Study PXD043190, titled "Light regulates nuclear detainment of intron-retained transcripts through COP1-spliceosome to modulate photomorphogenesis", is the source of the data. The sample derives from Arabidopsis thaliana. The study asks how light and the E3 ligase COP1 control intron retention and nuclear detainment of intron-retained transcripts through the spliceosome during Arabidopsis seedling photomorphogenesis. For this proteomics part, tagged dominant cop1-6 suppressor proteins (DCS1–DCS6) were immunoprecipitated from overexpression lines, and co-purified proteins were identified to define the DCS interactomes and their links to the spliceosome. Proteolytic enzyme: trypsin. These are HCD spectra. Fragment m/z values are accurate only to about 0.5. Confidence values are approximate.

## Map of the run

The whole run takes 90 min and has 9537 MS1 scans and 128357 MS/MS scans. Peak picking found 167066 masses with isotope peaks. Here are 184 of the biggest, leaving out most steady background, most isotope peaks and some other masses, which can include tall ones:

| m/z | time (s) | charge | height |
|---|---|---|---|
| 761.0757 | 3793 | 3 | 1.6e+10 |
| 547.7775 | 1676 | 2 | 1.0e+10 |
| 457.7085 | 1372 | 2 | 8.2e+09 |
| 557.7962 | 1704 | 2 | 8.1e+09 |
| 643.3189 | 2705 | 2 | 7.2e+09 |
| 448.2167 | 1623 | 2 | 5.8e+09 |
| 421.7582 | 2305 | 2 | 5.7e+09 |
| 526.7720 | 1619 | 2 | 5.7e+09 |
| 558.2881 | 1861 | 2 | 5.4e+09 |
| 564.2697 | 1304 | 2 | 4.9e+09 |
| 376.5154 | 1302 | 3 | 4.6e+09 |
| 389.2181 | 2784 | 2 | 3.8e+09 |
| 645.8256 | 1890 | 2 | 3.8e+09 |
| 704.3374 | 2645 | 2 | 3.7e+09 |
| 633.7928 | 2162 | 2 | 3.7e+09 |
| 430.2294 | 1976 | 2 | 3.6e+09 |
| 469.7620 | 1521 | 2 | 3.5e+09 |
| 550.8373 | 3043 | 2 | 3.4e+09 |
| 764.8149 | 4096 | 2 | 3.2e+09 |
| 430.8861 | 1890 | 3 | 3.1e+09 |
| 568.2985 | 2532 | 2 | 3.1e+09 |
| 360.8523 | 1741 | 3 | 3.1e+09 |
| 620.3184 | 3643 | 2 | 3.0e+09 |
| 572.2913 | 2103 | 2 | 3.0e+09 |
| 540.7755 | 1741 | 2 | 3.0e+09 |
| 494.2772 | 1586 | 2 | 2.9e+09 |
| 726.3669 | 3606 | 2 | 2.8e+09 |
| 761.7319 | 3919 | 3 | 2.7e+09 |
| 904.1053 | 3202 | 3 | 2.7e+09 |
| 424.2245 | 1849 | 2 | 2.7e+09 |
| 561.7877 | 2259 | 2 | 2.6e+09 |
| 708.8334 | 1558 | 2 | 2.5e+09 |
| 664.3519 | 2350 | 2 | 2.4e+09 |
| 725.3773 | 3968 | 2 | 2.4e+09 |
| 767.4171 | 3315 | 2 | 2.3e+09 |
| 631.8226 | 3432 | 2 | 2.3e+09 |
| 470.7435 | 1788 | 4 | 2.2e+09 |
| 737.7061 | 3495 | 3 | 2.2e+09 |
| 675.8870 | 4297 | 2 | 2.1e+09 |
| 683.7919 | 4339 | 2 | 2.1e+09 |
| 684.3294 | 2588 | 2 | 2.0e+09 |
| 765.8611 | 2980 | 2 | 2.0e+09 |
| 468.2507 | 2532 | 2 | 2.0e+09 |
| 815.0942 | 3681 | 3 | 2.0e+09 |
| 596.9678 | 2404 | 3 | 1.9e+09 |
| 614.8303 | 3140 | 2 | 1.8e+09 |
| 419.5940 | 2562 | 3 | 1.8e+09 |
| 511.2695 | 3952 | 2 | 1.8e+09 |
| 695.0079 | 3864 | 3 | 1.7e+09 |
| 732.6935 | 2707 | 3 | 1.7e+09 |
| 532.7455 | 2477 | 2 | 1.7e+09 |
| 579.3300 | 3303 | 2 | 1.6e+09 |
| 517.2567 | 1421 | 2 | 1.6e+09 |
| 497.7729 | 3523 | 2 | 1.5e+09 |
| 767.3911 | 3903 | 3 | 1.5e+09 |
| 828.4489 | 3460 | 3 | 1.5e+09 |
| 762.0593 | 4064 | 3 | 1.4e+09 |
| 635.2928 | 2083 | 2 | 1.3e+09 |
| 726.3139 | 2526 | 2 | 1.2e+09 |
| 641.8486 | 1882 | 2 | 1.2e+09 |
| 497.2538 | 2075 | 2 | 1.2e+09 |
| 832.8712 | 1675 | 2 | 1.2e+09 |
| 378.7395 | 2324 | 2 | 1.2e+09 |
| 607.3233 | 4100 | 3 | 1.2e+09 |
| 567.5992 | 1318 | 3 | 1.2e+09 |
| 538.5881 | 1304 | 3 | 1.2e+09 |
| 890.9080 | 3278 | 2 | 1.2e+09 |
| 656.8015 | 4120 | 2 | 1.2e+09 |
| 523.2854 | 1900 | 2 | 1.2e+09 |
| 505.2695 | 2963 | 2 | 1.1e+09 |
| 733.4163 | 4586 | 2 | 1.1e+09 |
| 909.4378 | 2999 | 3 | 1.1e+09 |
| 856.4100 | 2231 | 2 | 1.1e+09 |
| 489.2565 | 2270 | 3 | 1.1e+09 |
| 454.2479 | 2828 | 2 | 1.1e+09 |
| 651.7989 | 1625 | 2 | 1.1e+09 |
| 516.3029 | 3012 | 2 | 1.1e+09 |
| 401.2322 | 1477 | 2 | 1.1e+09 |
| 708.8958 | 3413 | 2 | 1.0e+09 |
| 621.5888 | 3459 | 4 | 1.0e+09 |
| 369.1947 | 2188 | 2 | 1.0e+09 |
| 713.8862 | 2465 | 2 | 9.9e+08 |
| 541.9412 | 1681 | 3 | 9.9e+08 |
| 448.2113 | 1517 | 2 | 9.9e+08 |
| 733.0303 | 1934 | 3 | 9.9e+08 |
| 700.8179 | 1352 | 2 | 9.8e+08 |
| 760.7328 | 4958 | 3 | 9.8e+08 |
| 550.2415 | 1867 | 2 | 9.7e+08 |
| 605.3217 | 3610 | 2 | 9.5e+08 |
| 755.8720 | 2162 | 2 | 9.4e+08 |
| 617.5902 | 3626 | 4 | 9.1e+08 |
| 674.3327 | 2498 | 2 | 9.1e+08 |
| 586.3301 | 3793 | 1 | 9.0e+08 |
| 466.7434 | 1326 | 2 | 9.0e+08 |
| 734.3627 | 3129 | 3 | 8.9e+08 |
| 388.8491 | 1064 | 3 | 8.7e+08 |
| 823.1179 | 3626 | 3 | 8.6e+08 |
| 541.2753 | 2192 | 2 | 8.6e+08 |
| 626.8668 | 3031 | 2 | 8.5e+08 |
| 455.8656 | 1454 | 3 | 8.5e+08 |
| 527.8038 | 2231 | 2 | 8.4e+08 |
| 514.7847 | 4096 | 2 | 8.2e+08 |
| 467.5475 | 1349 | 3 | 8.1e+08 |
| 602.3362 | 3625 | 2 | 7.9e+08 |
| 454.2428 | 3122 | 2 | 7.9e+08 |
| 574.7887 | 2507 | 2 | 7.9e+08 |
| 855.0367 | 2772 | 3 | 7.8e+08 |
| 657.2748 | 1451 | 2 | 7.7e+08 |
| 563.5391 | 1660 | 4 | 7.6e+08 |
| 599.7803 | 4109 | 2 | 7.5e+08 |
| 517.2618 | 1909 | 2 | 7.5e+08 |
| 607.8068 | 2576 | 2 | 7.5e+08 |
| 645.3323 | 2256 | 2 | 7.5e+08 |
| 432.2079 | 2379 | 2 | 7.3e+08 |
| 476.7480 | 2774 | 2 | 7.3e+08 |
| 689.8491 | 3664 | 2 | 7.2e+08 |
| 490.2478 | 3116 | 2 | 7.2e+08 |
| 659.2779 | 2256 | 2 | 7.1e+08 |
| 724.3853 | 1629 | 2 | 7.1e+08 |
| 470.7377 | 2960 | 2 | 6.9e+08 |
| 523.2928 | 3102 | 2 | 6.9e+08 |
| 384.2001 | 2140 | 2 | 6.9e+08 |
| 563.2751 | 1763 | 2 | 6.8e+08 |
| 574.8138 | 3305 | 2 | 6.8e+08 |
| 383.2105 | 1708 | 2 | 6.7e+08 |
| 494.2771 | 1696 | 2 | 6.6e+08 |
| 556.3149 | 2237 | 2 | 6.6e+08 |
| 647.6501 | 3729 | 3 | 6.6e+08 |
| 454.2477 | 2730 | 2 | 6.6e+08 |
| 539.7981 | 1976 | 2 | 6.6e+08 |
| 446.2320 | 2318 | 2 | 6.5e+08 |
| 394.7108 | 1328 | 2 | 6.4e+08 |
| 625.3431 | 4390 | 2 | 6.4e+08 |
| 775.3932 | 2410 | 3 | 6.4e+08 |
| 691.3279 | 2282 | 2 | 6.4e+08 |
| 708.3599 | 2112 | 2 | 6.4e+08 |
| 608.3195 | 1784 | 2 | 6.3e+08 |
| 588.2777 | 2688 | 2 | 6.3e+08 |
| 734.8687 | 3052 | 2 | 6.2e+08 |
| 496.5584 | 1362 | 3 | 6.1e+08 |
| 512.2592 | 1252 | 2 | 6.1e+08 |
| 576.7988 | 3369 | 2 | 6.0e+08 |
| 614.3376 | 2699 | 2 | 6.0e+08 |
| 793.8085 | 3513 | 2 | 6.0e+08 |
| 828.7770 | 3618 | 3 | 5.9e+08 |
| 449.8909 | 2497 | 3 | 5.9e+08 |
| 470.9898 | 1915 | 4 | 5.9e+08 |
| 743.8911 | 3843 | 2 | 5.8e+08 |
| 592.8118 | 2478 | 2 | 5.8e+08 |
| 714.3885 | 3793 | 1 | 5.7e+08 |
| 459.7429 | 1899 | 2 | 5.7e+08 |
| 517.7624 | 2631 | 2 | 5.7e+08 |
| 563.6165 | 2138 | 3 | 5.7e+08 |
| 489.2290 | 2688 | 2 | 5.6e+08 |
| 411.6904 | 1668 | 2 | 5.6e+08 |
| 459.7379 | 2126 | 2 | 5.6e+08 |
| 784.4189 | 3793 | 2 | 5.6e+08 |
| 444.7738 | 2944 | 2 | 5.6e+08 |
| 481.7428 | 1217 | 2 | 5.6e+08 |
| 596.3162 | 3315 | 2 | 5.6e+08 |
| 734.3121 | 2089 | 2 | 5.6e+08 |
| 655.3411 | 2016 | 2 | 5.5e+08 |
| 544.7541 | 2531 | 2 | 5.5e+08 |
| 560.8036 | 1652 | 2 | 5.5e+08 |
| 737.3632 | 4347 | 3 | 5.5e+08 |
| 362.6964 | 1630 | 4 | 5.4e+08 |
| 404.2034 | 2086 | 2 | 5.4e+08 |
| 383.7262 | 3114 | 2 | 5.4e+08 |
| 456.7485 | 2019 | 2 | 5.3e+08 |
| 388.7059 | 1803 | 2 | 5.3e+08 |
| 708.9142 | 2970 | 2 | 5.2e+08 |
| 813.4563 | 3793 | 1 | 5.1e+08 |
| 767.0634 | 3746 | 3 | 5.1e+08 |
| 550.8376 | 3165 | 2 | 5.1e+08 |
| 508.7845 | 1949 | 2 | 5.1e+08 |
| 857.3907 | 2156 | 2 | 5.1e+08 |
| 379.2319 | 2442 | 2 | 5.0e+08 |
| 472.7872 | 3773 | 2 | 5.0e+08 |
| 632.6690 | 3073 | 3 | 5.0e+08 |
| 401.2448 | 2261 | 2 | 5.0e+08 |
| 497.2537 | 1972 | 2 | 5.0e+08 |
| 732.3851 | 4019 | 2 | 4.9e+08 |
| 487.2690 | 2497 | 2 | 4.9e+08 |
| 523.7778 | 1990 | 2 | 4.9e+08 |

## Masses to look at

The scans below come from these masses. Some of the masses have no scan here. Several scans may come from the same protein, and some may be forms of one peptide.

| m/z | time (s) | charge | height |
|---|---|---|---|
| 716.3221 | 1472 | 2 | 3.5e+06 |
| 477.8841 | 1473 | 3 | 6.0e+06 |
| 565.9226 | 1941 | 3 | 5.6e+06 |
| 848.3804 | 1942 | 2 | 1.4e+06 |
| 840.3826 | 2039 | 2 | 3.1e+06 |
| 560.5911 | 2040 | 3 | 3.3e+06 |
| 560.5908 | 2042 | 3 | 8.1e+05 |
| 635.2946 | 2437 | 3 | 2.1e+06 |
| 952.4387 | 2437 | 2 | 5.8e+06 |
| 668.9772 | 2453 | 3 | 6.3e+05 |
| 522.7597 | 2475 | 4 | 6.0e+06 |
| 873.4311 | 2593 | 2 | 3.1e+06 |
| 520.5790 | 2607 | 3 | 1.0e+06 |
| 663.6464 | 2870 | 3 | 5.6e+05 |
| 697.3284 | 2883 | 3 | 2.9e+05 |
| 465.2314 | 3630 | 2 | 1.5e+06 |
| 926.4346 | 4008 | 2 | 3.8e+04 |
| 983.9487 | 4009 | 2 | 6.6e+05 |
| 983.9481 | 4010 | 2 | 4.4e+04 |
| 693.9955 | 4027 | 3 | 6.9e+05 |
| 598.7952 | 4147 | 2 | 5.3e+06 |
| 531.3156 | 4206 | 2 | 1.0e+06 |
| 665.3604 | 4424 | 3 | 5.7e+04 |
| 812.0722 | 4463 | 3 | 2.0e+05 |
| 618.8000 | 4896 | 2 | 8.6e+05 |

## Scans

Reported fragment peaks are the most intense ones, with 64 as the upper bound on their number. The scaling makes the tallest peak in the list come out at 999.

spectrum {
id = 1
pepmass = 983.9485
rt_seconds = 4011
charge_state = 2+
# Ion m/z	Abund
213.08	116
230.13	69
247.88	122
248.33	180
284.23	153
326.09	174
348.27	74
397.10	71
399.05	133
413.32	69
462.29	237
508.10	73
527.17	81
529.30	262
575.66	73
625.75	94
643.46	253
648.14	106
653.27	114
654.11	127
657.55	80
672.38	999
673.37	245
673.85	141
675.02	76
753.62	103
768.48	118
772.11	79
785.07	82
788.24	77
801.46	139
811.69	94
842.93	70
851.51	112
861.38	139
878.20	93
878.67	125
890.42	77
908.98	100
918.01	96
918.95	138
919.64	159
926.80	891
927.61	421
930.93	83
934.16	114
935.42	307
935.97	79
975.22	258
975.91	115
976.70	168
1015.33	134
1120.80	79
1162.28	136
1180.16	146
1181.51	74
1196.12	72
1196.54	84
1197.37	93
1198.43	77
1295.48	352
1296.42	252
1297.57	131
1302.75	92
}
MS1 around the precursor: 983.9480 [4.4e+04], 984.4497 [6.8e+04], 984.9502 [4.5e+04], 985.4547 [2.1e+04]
First choice: DPADEDKFDFDPLDVTK
Chance of being right: 0.99
From: Catalase-2 (CAT2, P25819) (or a close relative)
Identified fragments: b2 213.08, y2-H2O 230.13, y2 248.33, b3 284.23, b4 399.05, y4 462.29, b6 643.46, y6 672.38, y6 13C 673.37, y13++ 785.07, y15++ 878.20, a8 890.42, y16++ 926.80, precursor-H2O++ 975.22, b9-H2O 1015.33, y10 1196.54, b11 1295.48, b11 13C 1296.42

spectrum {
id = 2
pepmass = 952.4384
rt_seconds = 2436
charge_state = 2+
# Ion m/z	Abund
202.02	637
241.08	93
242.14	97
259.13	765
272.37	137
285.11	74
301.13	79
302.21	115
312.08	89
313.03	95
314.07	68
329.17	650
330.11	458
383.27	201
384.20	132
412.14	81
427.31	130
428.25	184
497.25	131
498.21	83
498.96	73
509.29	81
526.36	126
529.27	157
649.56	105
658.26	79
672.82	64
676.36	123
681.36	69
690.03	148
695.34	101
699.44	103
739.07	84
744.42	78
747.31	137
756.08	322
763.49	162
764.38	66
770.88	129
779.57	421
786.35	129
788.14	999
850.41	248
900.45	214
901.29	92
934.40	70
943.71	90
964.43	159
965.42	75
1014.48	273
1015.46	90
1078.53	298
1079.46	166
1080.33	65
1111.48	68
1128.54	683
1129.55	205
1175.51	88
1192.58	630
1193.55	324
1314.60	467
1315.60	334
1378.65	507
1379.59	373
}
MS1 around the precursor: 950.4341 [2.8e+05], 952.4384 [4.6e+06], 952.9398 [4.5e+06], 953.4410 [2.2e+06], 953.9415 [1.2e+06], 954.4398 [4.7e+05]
First choice: NSGAPVWNNNSSM(+15.99)TVGPR
Chance of being right: 0.99
From: Catalase-2 (CAT2, P25819)
Identified fragments: b2 202.02, b3-H2O 241.08, b3-NH3 242.14, b3 259.13, a4 302.21, b4-H2O 312.08, b4-NH3 313.03, y3 329.17, b5 427.31, y4 428.25, b6-NH3 509.29, b6 526.36, y5 529.27, y6-H2O 658.26, y6 676.36, y12++ 690.03, b7-NH3 695.34, y7 763.49, y7 13C 764.38, y14++ 788.14, y8 850.41, precursor-H2O++ 943.71, y9 964.43, y9 13C 965.42, y10 1078.53, y10 13C 1079.46, y11-NH3 1175.51, y11 1192.58, y11 13C 1193.55, y12 1378.65, y12 13C 1379.59

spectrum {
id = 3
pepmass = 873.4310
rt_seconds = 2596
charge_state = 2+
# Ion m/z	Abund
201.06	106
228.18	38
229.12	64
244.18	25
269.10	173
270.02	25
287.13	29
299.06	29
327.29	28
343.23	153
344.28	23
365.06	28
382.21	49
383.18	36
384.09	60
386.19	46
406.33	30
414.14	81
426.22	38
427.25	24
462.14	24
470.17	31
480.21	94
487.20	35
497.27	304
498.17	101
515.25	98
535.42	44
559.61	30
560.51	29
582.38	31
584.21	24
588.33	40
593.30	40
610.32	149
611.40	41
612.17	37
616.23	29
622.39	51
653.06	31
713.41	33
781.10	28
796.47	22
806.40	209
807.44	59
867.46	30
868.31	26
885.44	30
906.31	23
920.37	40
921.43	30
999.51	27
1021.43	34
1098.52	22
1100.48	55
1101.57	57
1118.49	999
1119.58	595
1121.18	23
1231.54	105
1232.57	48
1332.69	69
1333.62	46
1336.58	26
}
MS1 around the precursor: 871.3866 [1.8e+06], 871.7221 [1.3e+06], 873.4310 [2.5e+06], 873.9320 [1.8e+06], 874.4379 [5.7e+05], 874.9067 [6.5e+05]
First choice: DINATIPTNPSSETASK
Chance of being right: 0.99
From: Phosphatidylinositol 3,4,5-trisphosphate 3-phosphatase and protein-tyrosine-phosphatase PTEN2A (PTEN2A, Q9LT75)
Identified fragments: a2 201.06, b2 229.12, y3-H2O 287.13, b3 343.23, a4 386.19, y4 406.33, b4 414.14, a5 487.20, b5-H2O 497.27, b5 515.25, y5 535.42, b6-H2O 610.32, y6 622.39, y8 806.40, y8 13C 807.44, y9 920.37, y10 1021.43, y11-H2O 1100.48, y11-NH3 1101.57, y11 1118.49, y11 13C 1119.58, y12 1231.54, y12 13C 1232.57, y13 1332.69, y13 13C 1333.62

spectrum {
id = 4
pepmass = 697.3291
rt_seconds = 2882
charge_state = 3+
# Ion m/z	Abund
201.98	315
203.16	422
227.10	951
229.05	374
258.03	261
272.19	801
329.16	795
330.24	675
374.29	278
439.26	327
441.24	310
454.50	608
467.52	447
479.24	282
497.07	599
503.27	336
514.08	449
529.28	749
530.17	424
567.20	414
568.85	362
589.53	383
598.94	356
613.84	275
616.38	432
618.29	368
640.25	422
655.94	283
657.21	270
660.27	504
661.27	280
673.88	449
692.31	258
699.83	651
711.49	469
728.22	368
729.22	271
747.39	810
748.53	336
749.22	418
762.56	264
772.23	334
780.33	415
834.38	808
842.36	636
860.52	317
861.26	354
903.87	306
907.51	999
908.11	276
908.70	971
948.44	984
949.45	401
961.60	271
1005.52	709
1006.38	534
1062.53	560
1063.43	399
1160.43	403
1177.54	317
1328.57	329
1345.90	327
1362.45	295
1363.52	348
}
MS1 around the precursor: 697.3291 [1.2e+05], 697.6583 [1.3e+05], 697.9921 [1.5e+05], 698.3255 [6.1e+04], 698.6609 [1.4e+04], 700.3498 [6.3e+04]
First choice: TTNSGAPVWNNNSSMTVGPR
Chance of being right: 0.99
From: Catalase-2 (CAT2, P25819)
Identified fragments: b2 203.16, y2 272.19, y3 329.16, y7++ 374.29, y5 529.28, y6 660.27, y6 13C 661.27, y7 747.39, y7 13C 748.53, y14++ 780.33, y8 834.38, y9 948.44, y9 13C 949.45, y10 1062.53, y10 13C 1063.43, y12 1362.45

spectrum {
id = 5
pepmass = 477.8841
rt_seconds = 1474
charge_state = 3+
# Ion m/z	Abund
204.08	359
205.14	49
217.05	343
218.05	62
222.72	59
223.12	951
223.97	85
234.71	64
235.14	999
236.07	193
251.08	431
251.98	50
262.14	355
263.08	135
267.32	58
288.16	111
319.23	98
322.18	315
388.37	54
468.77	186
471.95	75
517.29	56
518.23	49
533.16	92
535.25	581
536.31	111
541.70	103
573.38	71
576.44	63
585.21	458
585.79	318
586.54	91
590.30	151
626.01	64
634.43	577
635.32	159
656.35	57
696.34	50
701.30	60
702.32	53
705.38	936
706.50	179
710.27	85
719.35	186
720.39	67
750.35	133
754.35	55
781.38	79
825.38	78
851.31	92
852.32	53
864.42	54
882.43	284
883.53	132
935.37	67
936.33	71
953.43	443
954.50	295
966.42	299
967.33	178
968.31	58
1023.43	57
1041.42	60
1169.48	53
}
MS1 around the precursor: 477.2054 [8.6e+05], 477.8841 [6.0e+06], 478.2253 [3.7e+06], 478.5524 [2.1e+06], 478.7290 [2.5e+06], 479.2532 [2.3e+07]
First choice: YVSEAYERDDGK
Chance of being right: 0.99
From: Protein STRICTOSIDINE SYNTHASE-LIKE 9 (SSL9, Q9M1J6)
Identified fragments: y2 204.08, a2 235.14, y3 319.23, a3 322.18, y9++ 541.70, y10-H2O++ 576.44, y10++ 585.21, y5 590.30, y6-H2O 701.30, y6 719.35, y6 13C 720.39, y7-H2O 864.42, y7 882.43, y7 13C 883.53, y8 953.43, y8 13C 954.50, y10 1169.48

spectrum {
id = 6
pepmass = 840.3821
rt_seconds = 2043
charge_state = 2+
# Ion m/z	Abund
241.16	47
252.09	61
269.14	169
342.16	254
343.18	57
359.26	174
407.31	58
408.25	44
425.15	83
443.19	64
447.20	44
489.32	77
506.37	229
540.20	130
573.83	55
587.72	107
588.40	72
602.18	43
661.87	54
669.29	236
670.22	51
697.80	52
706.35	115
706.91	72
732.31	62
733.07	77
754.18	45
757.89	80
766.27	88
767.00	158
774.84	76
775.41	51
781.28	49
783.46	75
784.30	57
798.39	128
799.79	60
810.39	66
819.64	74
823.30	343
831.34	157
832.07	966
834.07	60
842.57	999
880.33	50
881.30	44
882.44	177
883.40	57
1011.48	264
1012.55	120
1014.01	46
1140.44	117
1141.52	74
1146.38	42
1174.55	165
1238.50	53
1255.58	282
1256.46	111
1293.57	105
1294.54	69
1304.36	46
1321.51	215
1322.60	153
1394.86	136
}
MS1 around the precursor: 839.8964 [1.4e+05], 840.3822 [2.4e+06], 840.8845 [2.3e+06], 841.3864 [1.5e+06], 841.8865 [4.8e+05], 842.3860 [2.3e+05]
First choice: MHRDEEVNYFPSR
Chance of being right: 0.99
From: Catalase-2 (CAT2, P25819) (or a close relative)
Identified fragments: a2 241.16, b2-NH3 252.09, b2 269.14, y3-NH3 342.16, y3 359.26, b3-H2O 407.31, b3 425.15, y4-NH3 489.32, y4 or y8++ 506.37, b4 540.20, b9++ 587.72, b5 or y5 669.29, y11++ 706.35, y12++ 774.84, b6-NH3 781.28, y6 783.46, b6 798.39, precursor-H2O++ 831.34, b7-NH3 880.33, y7 882.44, y7 13C 883.40, y8 or b8 1011.48, y9 1140.44, y9 13C 1141.52, b9 1174.55, y10-NH3 1238.50, y10 1255.58, y10 13C 1256.46, a10 1293.57, b10 1321.51, b10 13C 1322.60

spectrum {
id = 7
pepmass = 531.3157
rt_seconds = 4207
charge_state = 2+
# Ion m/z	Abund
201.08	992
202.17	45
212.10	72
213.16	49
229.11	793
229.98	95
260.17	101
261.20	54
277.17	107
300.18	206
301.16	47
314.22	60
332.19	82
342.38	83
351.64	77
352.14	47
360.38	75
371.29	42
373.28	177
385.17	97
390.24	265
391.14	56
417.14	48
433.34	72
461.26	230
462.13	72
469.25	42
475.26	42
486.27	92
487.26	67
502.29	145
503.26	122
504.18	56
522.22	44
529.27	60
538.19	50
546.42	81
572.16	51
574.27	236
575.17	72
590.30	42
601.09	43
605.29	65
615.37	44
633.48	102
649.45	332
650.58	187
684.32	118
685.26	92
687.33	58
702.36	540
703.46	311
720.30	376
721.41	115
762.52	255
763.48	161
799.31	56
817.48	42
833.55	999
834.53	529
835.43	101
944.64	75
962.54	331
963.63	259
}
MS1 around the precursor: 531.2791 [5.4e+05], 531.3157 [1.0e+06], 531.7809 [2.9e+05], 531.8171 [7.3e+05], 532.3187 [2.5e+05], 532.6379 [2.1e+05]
First choice: VEALFELIK
Chance of being right: 0.99
From: Vacuolar protein sorting-associated protein 35A (VPS35A, Q7X659)
Identified fragments: a2 201.08, b2-NH3 212.10, b2 229.11, y2 260.17, b3 300.18, y3 373.28, y4 502.29, y5 649.45, y5 13C 650.58, y6 762.52, y6 13C 763.48, y7 833.55, y7 13C 834.53, y8-H2O 944.64, y8 962.54, y8 13C 963.63

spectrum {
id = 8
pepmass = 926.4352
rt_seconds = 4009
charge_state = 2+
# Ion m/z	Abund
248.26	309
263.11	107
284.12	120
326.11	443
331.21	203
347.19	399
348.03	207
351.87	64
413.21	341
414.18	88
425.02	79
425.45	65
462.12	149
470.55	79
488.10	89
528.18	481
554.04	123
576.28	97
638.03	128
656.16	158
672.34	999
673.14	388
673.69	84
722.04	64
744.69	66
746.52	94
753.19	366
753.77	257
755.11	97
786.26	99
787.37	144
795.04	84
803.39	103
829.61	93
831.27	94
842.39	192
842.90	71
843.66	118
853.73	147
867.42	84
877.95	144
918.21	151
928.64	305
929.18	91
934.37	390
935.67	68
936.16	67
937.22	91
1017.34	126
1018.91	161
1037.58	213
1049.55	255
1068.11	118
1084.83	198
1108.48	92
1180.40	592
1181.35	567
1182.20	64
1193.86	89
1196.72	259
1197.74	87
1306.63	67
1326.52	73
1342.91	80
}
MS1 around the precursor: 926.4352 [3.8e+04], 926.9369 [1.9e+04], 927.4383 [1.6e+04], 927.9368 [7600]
Relative to scan 1, this peptide measures about 115.03 Da lighter. The peaks in common include scan 1's y2, y4, y6, y10 and y15++. Moved by the same mass: that scan's b4 to 284.12 (b3 here), b6 to 528.18 (b5 here), b11 to 1180.40 (b10 here).
First choice: PADEDKFDFDPLDVTK
Chance of being right: 0.99
From: Catalase-2 (CAT2, P25819) (or a close relative)
Identified fragments: y2 248.26, b3 284.12, y3 347.19, b4 413.21, b4 13C 414.18, y4 462.12, b5 528.18, b6 656.16, y6 672.34, b13++ 753.19, b7-NH3 786.26, y7 787.37, b7 803.39, y14++ 842.39, y15++ 877.95, y8 934.37, y9 1049.55, b10 1180.40, y10 1196.72, y10 13C 1197.74, y11-H2O 1306.63

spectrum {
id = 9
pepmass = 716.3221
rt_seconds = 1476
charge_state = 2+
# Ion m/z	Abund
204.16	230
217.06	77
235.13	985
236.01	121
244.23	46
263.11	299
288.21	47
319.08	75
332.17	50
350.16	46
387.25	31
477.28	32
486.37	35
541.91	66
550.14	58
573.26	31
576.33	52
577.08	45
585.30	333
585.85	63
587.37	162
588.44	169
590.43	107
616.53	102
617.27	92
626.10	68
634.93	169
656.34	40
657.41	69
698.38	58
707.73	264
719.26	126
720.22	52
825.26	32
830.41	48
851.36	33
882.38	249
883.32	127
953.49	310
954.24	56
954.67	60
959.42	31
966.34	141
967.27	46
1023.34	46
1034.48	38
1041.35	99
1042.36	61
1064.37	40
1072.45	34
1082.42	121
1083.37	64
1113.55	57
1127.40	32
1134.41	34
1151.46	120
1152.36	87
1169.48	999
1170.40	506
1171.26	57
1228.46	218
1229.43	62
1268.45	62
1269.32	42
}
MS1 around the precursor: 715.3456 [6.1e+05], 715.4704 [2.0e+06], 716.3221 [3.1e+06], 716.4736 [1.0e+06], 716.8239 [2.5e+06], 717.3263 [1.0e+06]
The same neutral mass as scan 5, in a different charge state and at about the same time. The peaks in common include that scan's y3, y5, y6, y7, y8, y9++, y10 and y10++.
First choice: YVSEAYERDDGK
Chance of being right: 0.99
From: Protein STRICTOSIDINE SYNTHASE-LIKE 9 (SSL9, Q9M1J6)
Identified fragments: y2 204.16, a2 235.13, b2 263.11, y3 319.08, b3-H2O 332.17, b3 350.16, y8++ 477.28, y9++ 541.91, b5 550.14, y5-NH3 573.26, y10++ 585.30, y5 590.43, y11++ 634.93, y6 719.26, y6 13C 720.22, y7 882.38, y7 13C 883.32, y8 953.49, y9-H2O 1064.37, y9 1082.42, y9 13C 1083.37, b9 1113.55, y10-H2O 1151.46, y10-H2O 13C 1152.36, y10 1169.48, y10 13C 1170.40, b10 1228.46, b10 13C 1229.43, b11-NH3 1268.45, b11-NH3 13C 1269.32

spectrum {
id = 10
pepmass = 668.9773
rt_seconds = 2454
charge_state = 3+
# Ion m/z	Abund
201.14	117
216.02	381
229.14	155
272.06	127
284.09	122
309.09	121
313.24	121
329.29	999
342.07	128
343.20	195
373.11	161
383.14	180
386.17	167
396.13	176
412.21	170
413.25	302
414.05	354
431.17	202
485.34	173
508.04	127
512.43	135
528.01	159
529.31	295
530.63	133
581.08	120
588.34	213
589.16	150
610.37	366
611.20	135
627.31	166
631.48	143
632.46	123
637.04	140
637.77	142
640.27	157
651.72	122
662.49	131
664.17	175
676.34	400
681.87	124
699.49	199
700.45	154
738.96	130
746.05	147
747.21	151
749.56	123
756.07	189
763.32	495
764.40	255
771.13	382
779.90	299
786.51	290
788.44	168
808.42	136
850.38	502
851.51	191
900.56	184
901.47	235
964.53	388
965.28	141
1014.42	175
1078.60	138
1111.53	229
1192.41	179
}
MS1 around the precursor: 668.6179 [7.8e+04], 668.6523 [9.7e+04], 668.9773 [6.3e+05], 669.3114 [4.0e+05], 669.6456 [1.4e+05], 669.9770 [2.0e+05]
Compared with scan 2, this peptide measures about 101.05 Da heavier. Shared peaks include scan 2's y3, y5, y6, y7, y8, y9 and y10. Shifted by that mass: scan 2's b6 to 627.31 (b7 here).
First choice: TNSGAPVWNNNSSM(+15.99)TVGPR
Chance of being right: 0.99
From: Catalase-2 (CAT2, P25819)
Identified fragments: b2 216.02, y2 272.06, y3 329.29, b5-H2O 413.25, b5-NH3 414.05, b5 431.17, y5 529.31, b7-NH3 610.37, b7-NH3 13C 611.20, b7 627.31, y6 676.34, b14++ 738.96, y7 763.32, y7 13C 764.40, y8 850.38, y8 13C 851.51, y9 964.53, y10 1078.60

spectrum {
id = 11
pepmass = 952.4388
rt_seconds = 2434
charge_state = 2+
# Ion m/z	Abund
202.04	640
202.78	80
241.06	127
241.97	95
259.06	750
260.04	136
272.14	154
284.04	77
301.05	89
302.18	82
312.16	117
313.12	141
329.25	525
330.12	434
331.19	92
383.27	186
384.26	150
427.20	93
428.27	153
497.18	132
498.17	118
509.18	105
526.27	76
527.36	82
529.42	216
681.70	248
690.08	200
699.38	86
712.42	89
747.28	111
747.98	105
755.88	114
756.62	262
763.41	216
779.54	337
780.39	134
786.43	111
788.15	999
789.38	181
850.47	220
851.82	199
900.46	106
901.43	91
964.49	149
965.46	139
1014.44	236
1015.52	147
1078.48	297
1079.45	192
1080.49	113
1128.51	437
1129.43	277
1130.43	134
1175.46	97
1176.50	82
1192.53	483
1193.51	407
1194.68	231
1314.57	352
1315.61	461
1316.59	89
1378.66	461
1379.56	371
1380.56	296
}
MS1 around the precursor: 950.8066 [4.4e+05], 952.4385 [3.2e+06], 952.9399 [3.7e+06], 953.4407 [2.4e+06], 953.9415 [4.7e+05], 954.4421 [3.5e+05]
The same precursor as scan 2 and at about the same time. The peaks in common include that scan's y7, y8, y9, y10, y11, y12, y12++ and y14++.
First choice: NSGAPVWNNNSSM(+15.99)TVGPR
Chance of being right: 0.99
From: Catalase-2 (CAT2, P25819)
Identified fragments: b2 202.04, b3-H2O 241.06, b3 259.06, y2 272.14, b4-H2O or y3-NH3 312.16, b4-NH3 313.12, y3 329.25, b5 427.20, y4 428.27, b6-NH3 509.18, b6 526.27, y5 529.42, y12++ 690.08, b7 712.42, y7 763.41, y14++ 788.15, y8 850.47, y9 964.49, y10 1078.48, y10 13C 1079.45, y11 1192.53, y11 13C 1193.51, y12 1378.66, y12 13C 1379.56

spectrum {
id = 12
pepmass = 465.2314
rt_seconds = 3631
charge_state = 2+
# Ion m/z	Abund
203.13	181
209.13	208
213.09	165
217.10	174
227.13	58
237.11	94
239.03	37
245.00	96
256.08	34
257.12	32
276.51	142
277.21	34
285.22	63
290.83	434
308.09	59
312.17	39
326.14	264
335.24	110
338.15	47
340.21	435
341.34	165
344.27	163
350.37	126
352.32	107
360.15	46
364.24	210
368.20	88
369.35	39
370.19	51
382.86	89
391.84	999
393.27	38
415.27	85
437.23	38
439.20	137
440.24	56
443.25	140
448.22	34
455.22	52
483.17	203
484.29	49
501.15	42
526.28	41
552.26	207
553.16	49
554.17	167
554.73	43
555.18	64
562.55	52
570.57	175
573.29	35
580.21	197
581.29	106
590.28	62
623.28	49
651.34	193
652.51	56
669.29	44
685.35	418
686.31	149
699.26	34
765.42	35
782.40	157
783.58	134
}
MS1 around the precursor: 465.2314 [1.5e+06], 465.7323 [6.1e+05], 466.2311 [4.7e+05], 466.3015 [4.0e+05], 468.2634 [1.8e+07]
First choice: FPDMVHAL
Chance of being right: 0.99
From: Catalase-2 (CAT2, P25819) (or a close relative)
Identified fragments: y2 203.13, a2 217.10, b2-H2O 227.13, b2 245.00, y3 340.21, b3 360.15, y7++ 391.84, y4 439.20, y4 13C 440.24, b5 590.28, y6 685.35, y6 13C 686.31, y7 782.40

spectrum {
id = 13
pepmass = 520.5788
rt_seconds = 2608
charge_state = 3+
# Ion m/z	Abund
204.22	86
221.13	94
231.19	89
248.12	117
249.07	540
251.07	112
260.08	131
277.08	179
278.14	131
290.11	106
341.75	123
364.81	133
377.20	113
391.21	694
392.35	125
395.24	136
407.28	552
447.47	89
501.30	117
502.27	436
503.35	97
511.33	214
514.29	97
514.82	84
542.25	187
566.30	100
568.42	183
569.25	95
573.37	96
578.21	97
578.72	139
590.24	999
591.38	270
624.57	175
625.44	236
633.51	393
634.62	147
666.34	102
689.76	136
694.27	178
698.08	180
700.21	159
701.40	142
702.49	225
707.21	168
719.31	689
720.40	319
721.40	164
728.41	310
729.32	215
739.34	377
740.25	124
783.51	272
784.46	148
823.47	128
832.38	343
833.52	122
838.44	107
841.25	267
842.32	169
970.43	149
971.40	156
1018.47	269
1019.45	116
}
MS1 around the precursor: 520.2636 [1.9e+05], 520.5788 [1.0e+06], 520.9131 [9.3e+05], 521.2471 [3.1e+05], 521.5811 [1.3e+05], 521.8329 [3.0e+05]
First choice: FEQHWLEAQTDR
Chance of being right: 0.99
From: Transmembrane emp24 domain-containing protein p24beta2 (At3g07680, Q9S7M9)
Identified fragments: a2 249.07, y4++ or b2-NH3 260.08, b2 277.08, y2 290.11, b5++ 364.81, a3 377.20, y3 391.21, y3 13C 392.35, precursor-H2O+++ 514.82, b4 542.25, y9++ 578.72, y5 590.24, y5 13C 591.38, y6 719.31, y6 13C 720.40, b5 728.41, y7 832.38, y7 13C 833.52, b7 970.43, y8 1018.47, y8 13C 1019.45

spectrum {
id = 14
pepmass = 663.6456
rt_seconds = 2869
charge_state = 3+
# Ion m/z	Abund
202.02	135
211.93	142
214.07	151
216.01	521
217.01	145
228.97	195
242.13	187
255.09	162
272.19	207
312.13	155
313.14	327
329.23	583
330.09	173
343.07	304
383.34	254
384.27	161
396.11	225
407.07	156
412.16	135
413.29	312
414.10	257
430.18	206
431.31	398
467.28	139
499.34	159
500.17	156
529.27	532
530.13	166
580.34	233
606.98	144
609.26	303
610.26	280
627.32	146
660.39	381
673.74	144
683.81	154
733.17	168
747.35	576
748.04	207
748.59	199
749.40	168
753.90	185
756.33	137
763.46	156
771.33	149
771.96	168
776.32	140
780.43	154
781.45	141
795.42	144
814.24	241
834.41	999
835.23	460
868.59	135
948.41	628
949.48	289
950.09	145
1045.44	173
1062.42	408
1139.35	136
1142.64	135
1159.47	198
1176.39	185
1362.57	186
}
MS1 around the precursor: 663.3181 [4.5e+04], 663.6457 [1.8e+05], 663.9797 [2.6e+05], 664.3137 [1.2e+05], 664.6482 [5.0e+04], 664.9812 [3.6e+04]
Compared with scan 10, the neutral mass is about 16.00 Da lighter. Recurring here: that scan's b2, b5, b7, y2, y3 and y5. Shifted by that mass: that scan's y6 to 660.39, y7 to 747.35, y8 to 834.41, y9 to 948.41, y10 to 1062.42.
First choice: TNSGAPVWNNNSSMTVGPR
Chance of being right: 0.99
From: Catalase-2 (CAT2, P25819)
Identified fragments: b2 216.01, y2-NH3 255.09, y2 272.19, y3-NH3 312.13, y3 329.23, b4-NH3 343.07, b5 431.31, y5 529.27, y5 13C 530.13, b7-H2O 609.26, b7 627.32, y6 660.39, y7 747.35, b8-H2O 795.42, y8 834.41, y8 13C 835.23, y9 948.41, y9 13C 949.48, y10-NH3 1045.44, y10 1062.42, y11-NH3 1159.47, y11 1176.39, y12 1362.57

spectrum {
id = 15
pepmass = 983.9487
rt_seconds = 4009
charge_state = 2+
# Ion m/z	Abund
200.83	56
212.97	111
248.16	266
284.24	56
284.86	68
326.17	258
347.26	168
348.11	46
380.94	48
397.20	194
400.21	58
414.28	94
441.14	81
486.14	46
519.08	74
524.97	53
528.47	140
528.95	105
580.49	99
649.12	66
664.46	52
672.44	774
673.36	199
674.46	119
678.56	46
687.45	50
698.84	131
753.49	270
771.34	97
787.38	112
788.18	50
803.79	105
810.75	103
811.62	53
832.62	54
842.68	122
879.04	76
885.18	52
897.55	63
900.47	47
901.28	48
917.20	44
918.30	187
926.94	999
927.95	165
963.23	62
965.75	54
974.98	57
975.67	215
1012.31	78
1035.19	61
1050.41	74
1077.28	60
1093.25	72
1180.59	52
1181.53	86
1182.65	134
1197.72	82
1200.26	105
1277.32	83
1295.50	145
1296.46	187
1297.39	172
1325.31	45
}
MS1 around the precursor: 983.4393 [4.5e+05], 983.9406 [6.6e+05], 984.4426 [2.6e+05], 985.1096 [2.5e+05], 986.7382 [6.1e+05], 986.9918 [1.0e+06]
Same precursor as scan 1 and at about the same time. The peaks in common include that scan's b2, b3, b11, y2 and y6.
First choice: DPADEDKFDFDPLDVTK
Chance of being right: 0.99
From: Catalase-2 (CAT2, P25819) (or a close relative)
Identified fragments: b2 212.97, y2 248.16, b3 284.24, y3 347.26, y6 672.44, y6 13C 673.36, b7 771.34, y7 787.38, y14++ 842.68, b8-H2O 900.47, b8-NH3 901.28, b8 918.30, precursor-H2O++ 974.98, b10 1180.59, b11 1295.50

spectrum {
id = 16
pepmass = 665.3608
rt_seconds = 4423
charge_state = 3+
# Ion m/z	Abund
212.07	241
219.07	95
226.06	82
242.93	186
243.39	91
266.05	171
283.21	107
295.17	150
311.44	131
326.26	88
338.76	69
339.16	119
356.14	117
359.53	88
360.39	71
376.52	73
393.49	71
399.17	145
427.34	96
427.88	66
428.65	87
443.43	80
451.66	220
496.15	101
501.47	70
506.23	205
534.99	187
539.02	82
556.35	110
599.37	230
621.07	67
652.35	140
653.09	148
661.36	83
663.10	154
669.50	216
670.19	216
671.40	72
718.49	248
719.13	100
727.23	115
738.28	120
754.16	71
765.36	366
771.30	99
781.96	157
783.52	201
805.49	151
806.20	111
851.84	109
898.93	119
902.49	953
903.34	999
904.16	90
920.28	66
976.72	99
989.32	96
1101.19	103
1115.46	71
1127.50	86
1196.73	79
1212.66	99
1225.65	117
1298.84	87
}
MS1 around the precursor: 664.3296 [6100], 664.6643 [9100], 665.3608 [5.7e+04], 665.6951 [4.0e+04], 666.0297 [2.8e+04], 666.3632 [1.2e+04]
First choice: NQIIEALPNVPSPDLAFR
Chance of being right: 0.99
From: Vacuolar protein sorting-associated protein 35A (VPS35A, Q7X659)
Identified fragments: b2-NH3 226.06, b2 242.93, y5++ 311.44, b3-NH3 339.16, b3 356.14, y9++ 501.47, y4 506.23, b6-NH3 652.35, b6 669.50, y6 718.49, b7-NH3 765.36, y7 805.49, y8 902.49, y10 1115.46, y11 1212.66

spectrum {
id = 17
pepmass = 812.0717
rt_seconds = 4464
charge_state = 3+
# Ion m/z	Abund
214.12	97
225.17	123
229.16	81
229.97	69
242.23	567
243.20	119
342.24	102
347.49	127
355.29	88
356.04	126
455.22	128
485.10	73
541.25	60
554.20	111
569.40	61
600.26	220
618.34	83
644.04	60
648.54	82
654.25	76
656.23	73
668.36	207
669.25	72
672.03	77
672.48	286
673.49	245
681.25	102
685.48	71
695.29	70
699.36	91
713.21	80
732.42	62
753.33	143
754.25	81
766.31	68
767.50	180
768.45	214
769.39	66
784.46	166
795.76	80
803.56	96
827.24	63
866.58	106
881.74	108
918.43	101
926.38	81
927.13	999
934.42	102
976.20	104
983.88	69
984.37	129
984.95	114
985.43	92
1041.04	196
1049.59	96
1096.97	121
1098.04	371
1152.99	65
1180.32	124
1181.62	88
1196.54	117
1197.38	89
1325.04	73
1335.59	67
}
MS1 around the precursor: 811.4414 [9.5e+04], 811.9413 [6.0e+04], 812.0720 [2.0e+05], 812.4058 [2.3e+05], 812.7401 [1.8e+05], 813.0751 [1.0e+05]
Relative to scan 1, this peptide measures about 467.31 Da heavier. Shared peaks include that scan's y6, y10 and y16++. Shifted by that mass: that scan's b4 to 866.58 (b8 here).
First choice: IQIIDPADEDKFDFDPLDVTK
Chance of being right: 0.99
From: Catalase-2 (CAT2, P25819)
Identified fragments: a2 214.12, b2-NH3 225.17, b2 242.23, y3 347.49, b3 355.29, y16+++ 618.34, y6 672.48, b8 866.58, y16++ 926.38, y8 934.42, y17++ 984.37, y9 1049.59, y19++ 1096.97, y10 1196.54, y10 13C 1197.38

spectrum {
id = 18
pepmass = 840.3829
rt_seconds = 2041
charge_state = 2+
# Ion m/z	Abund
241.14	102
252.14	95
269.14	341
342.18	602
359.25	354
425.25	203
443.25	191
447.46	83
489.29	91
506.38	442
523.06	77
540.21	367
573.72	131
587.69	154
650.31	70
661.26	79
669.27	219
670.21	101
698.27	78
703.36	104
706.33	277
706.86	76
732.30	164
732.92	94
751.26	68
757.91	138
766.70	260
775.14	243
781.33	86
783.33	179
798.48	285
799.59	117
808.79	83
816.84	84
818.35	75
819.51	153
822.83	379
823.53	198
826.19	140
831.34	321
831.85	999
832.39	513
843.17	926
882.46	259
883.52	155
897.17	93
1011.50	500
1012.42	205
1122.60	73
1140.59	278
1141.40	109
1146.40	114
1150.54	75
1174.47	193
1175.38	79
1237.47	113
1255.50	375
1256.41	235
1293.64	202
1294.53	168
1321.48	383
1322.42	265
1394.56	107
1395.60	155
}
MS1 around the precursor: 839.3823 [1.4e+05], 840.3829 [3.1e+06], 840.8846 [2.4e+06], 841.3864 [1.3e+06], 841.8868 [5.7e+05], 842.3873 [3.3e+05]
The same precursor as scan 6 and at about the same time. The peaks in common include scan 6's b10, y3, y6, y7, y9, y10, y11++ and y12++.
First choice: MHRDEEVNYFPSR
Chance of being right: 0.99
From: Catalase-2 (CAT2, P25819) (or a close relative)
Identified fragments: a2 241.14, b2-NH3 252.14, b2 269.14, y3-NH3 342.18, y3 359.25, b3 425.25, y4-NH3 489.29, y4 or y8++ 506.38, b4 540.21, b10++ 661.26, b5 or y5 669.27, y11++ 706.33, y12++ 775.14, b6-NH3 781.33, y6 783.33, b6 798.48, b6 13C 799.59, precursor-H2O++ 831.34, y7 882.46, y7 13C 883.52, y8 1011.50, y8 13C 1012.42, y9-H2O 1122.60, y9 1140.59, y9 13C 1141.40, b9 1174.47, b9 13C 1175.38, y10 1255.50, y10 13C 1256.41, a10 1293.64, b10 1321.48, b10 13C 1322.42

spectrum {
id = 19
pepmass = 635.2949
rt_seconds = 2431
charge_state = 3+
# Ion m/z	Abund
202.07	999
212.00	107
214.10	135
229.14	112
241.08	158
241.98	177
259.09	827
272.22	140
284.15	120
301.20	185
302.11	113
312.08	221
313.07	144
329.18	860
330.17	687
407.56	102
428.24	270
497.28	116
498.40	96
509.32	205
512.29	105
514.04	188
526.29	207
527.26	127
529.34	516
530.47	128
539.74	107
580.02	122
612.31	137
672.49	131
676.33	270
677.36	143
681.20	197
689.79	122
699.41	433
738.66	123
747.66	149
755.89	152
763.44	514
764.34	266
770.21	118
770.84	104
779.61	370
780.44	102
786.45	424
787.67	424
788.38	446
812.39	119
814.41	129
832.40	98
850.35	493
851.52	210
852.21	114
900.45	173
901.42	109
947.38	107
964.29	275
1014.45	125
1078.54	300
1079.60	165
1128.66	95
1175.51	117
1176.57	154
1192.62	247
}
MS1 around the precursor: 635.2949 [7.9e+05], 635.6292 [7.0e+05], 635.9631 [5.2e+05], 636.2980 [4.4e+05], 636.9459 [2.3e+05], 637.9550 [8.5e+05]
Same neutral mass as scan 11, at another charge and at about the same time. Shared peaks include that scan's y4, y5, y7, y8, y9, y10, y11 and y12++.
First choice: NSGAPVWNNNSSM(+15.99)TVGPR
Chance of being right: 0.99
From: Catalase-2 (CAT2, P25819)
Identified fragments: b2 202.07, b3-H2O 241.08, b3 259.09, y2 272.22, b4-H2O or y3-NH3 312.08, y3 329.18, y4 428.24, y5-NH3 512.29, b6 526.29, y5 529.34, y5 13C 530.47, y10++ 539.74, y6 676.33, y6 13C 677.36, y12++ 689.79, y7 763.44, y7 13C 764.34, y8-H2O 832.40, y8 850.35, y8 13C 851.52, y16++ 852.21, y9-NH3 947.38, y9 964.29, y10 1078.54, y10 13C 1079.60, y11-NH3 1175.51, y11 1192.62

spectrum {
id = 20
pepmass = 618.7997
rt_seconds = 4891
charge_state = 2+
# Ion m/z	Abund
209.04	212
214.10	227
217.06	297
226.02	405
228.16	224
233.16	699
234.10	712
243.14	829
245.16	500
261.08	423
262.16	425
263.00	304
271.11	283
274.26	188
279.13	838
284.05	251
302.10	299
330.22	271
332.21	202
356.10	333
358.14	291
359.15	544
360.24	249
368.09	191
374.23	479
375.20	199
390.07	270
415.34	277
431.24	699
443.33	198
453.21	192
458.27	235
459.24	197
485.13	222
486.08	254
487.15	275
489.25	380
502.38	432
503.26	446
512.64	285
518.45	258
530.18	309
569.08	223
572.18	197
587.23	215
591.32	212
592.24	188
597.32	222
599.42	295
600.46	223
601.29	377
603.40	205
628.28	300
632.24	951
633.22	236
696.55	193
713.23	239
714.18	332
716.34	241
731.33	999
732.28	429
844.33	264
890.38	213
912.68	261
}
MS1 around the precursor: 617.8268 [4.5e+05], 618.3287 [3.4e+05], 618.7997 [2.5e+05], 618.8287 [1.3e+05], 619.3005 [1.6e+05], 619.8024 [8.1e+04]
First choice: NQMEEVINFL
Chance of being right: 0.99
From: Phosphatidylinositol 3,4,5-trisphosphate 3-phosphatase and protein-tyrosine-phosphatase PTEN2A (PTEN2A, Q9LT75)
Identified fragments: b2 243.14, y2-H2O 261.08, y2 279.13, b3-H2O 356.10, b3 374.23, b4-H2O 485.13, b4 503.26, b5 632.24, b5 13C 633.22, b6-H2O 713.23, b6 731.33, b6 13C 732.28, b7 844.33

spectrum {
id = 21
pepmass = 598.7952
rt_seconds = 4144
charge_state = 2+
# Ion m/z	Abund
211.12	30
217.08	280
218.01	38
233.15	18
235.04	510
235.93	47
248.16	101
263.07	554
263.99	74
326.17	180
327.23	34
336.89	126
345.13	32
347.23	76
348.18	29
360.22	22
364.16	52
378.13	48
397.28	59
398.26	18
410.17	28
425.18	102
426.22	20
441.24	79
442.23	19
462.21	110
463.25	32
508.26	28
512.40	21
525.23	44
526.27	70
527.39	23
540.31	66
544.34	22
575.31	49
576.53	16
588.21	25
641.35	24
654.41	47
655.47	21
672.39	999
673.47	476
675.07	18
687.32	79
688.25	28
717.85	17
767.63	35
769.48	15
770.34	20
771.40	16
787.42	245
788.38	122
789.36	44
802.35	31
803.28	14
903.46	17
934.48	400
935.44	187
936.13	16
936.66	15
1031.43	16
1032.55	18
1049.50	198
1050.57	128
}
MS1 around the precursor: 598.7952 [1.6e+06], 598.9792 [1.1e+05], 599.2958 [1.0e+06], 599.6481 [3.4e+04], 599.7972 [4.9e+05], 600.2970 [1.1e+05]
Against scan 8, the neutral mass is about 655.28 Da lighter. Shared peaks include that scan's y2, y3, y4, y6, y7, y8 and y9. Moved by the same mass: that scan's b10 to 525.23 (b4 here).
First choice: FDFDPLDVTK
Chance of being right: 0.99
From: Catalase-2 (CAT2, P25819) (or a close relative)
Identified fragments: a2 235.04, y2 248.16, b2 263.07, y6++ 336.89, y3 347.23, b3 410.17, y4 462.21, y4 13C 463.25, b4 525.23, y5 575.31, y6-H2O 654.41, y6-H2O 13C 655.47, y6 672.39, y6 13C 673.47, y7 787.42, y7 13C 788.38, y8 934.48, y8 13C 935.44, y9 1049.50, y9 13C 1050.57

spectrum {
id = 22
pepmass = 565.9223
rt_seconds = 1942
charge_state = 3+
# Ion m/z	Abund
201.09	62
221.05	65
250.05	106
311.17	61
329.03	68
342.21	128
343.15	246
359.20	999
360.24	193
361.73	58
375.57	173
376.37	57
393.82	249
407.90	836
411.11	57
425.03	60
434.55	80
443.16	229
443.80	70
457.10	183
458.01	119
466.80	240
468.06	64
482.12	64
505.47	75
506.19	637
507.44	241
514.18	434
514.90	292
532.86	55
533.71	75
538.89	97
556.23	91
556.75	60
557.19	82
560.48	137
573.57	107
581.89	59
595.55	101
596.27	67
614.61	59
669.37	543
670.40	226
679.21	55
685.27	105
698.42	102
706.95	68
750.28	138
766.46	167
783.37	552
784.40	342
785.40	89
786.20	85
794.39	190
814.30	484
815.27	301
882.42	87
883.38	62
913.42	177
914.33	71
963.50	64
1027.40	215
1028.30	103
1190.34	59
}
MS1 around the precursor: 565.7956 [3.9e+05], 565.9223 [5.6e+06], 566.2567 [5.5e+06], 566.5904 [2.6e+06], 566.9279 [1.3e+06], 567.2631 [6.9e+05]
Against scan 18, the neutral mass is about 15.99 Da heavier. Shared peaks include scan 18's y3, y6 and y7. Moved by the same mass: that scan's b4 to 556.23, b6 to 814.30, b9 to 1190.34.
First choice: M(+15.99)HRDEEVNYFPSR
Chance of being right: 0.99
From: Catalase-2 (CAT2, P25819) (or a close relative)
Identified fragments: b3++ 221.05, y3-NH3 342.21, b5++ or b8+++ 343.15, y3 359.20, y3 13C 360.24, b6++ 407.90, b7++ 457.10, y4 or y8++ 506.19, b8++ 514.18, b4 556.23, b9++ 595.55, y5 669.37, y5 13C 670.40, b5 685.27, y6 783.37, y6 13C 784.40, b6 814.30, b6 13C 815.27, y7 882.42, y7 13C 883.38, b7 913.42, b7 13C 914.33, b8 1027.40, b8 13C 1028.30, b9 1190.34

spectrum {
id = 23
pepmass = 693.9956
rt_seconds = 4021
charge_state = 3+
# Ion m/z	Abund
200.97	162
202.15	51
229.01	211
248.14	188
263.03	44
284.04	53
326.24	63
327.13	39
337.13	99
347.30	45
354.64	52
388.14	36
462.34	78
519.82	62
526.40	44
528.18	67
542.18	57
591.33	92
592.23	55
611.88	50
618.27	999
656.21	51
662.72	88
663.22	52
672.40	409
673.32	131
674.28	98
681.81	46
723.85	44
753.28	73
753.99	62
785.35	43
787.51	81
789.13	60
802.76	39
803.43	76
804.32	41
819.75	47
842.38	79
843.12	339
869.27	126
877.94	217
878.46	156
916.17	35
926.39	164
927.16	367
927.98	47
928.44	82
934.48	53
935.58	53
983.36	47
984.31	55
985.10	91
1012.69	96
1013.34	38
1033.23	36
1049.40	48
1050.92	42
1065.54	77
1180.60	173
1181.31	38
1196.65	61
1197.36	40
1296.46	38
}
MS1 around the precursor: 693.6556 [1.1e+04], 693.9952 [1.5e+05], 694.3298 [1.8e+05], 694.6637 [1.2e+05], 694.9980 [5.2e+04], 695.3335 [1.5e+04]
Against scan 15, the neutral mass is about 113.08 Da heavier. Shared peaks include that scan's y2, y3, y6, y7 and y14++. Shifted by that mass: scan 15's b2 to 326.24 (b3 here).
First choice: IDPADEDKFDFDPLDVTK
Chance of being right: 0.99
From: Catalase-2 (CAT2, P25819)
Identified fragments: a2 200.97, b2 229.01, y2 248.14, b3 326.24, y6++ 337.13, y3 347.30, y4 462.34, y16+++ 618.27, y11++ 662.72, y6 672.40, y6 13C 673.32, b13++ 753.28, y7 787.51, y14++ 842.38, y15-H2O++ or y15-NH3++ 869.27, y15++ 877.94, y16++ 926.39, y8 934.48, y9 1049.40, y10 1196.65

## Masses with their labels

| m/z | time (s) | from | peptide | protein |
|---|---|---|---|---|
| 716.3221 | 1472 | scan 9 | YVSEAYERDDGK | SSL9 |
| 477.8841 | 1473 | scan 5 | YVSEAYERDDGK | SSL9 |
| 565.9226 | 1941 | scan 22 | M(+15.99)HRDEEVNYFPSR | CAT2 (or a close relative) |
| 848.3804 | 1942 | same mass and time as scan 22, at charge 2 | M(+15.99)HRDEEVNYFPSR | CAT2 (or a close relative) |
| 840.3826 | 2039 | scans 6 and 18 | MHRDEEVNYFPSR | CAT2 (or a close relative) |
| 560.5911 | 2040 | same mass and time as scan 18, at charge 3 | MHRDEEVNYFPSR | CAT2 (or a close relative) |
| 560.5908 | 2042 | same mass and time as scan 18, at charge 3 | MHRDEEVNYFPSR | CAT2 (or a close relative) |
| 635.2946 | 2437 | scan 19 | NSGAPVWNNNSSM(+15.99)TVGPR | CAT2 |
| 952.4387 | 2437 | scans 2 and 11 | NSGAPVWNNNSSM(+15.99)TVGPR | CAT2 |
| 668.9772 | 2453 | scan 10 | TNSGAPVWNNNSSM(+15.99)TVGPR | CAT2 |
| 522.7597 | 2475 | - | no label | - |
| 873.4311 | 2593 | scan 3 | DINATIPTNPSSETASK | PTEN2A |
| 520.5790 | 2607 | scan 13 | FEQHWLEAQTDR | At3g07680 |
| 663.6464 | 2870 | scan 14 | TNSGAPVWNNNSSMTVGPR | CAT2 |
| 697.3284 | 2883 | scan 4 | TTNSGAPVWNNNSSMTVGPR | CAT2 |
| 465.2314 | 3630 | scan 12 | FPDMVHAL | CAT2 (or a close relative) |
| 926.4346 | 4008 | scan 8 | PADEDKFDFDPLDVTK | CAT2 (or a close relative) |
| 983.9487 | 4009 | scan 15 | DPADEDKFDFDPLDVTK | CAT2 (or a close relative) |
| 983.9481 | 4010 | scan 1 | DPADEDKFDFDPLDVTK | CAT2 (or a close relative) |
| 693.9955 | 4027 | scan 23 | IDPADEDKFDFDPLDVTK | CAT2 |
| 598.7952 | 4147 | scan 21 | FDFDPLDVTK | CAT2 (or a close relative) |
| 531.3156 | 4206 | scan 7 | VEALFELIK | VPS35A |
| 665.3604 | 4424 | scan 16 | NQIIEALPNVPSPDLAFR | VPS35A |
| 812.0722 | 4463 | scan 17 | IQIIDPADEDKFDFDPLDVTK | CAT2 |
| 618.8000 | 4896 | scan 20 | NQMEEVINFL | PTEN2A |

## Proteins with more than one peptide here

- Scans 1, 2, 4, 6, 8, 10, 11, 12, 14, 15, 17, 18, 19, 21, 22 and 23: 10 peptides of Catalase-2 (CAT2, P25819). These scans cover residues 18-37, 151-158, 271-291 and 384-396 of its 492 residues. 5 of the peptides could also come from a close relative.
- Scans 3 and 20: 2 peptides of Phosphatidylinositol 3,4,5-trisphosphate 3-phosphatase and protein-tyrosine-phosphatase PTEN2A (PTEN2A, Q9LT75). These scans cover residues 187-196 and 457-473 of its 611 residues.
- Scans 7 and 16: 2 peptides of Vacuolar protein sorting-associated protein 35A (VPS35A, Q7X659). These scans cover residues 451-459 and 561-578 of its 787 residues.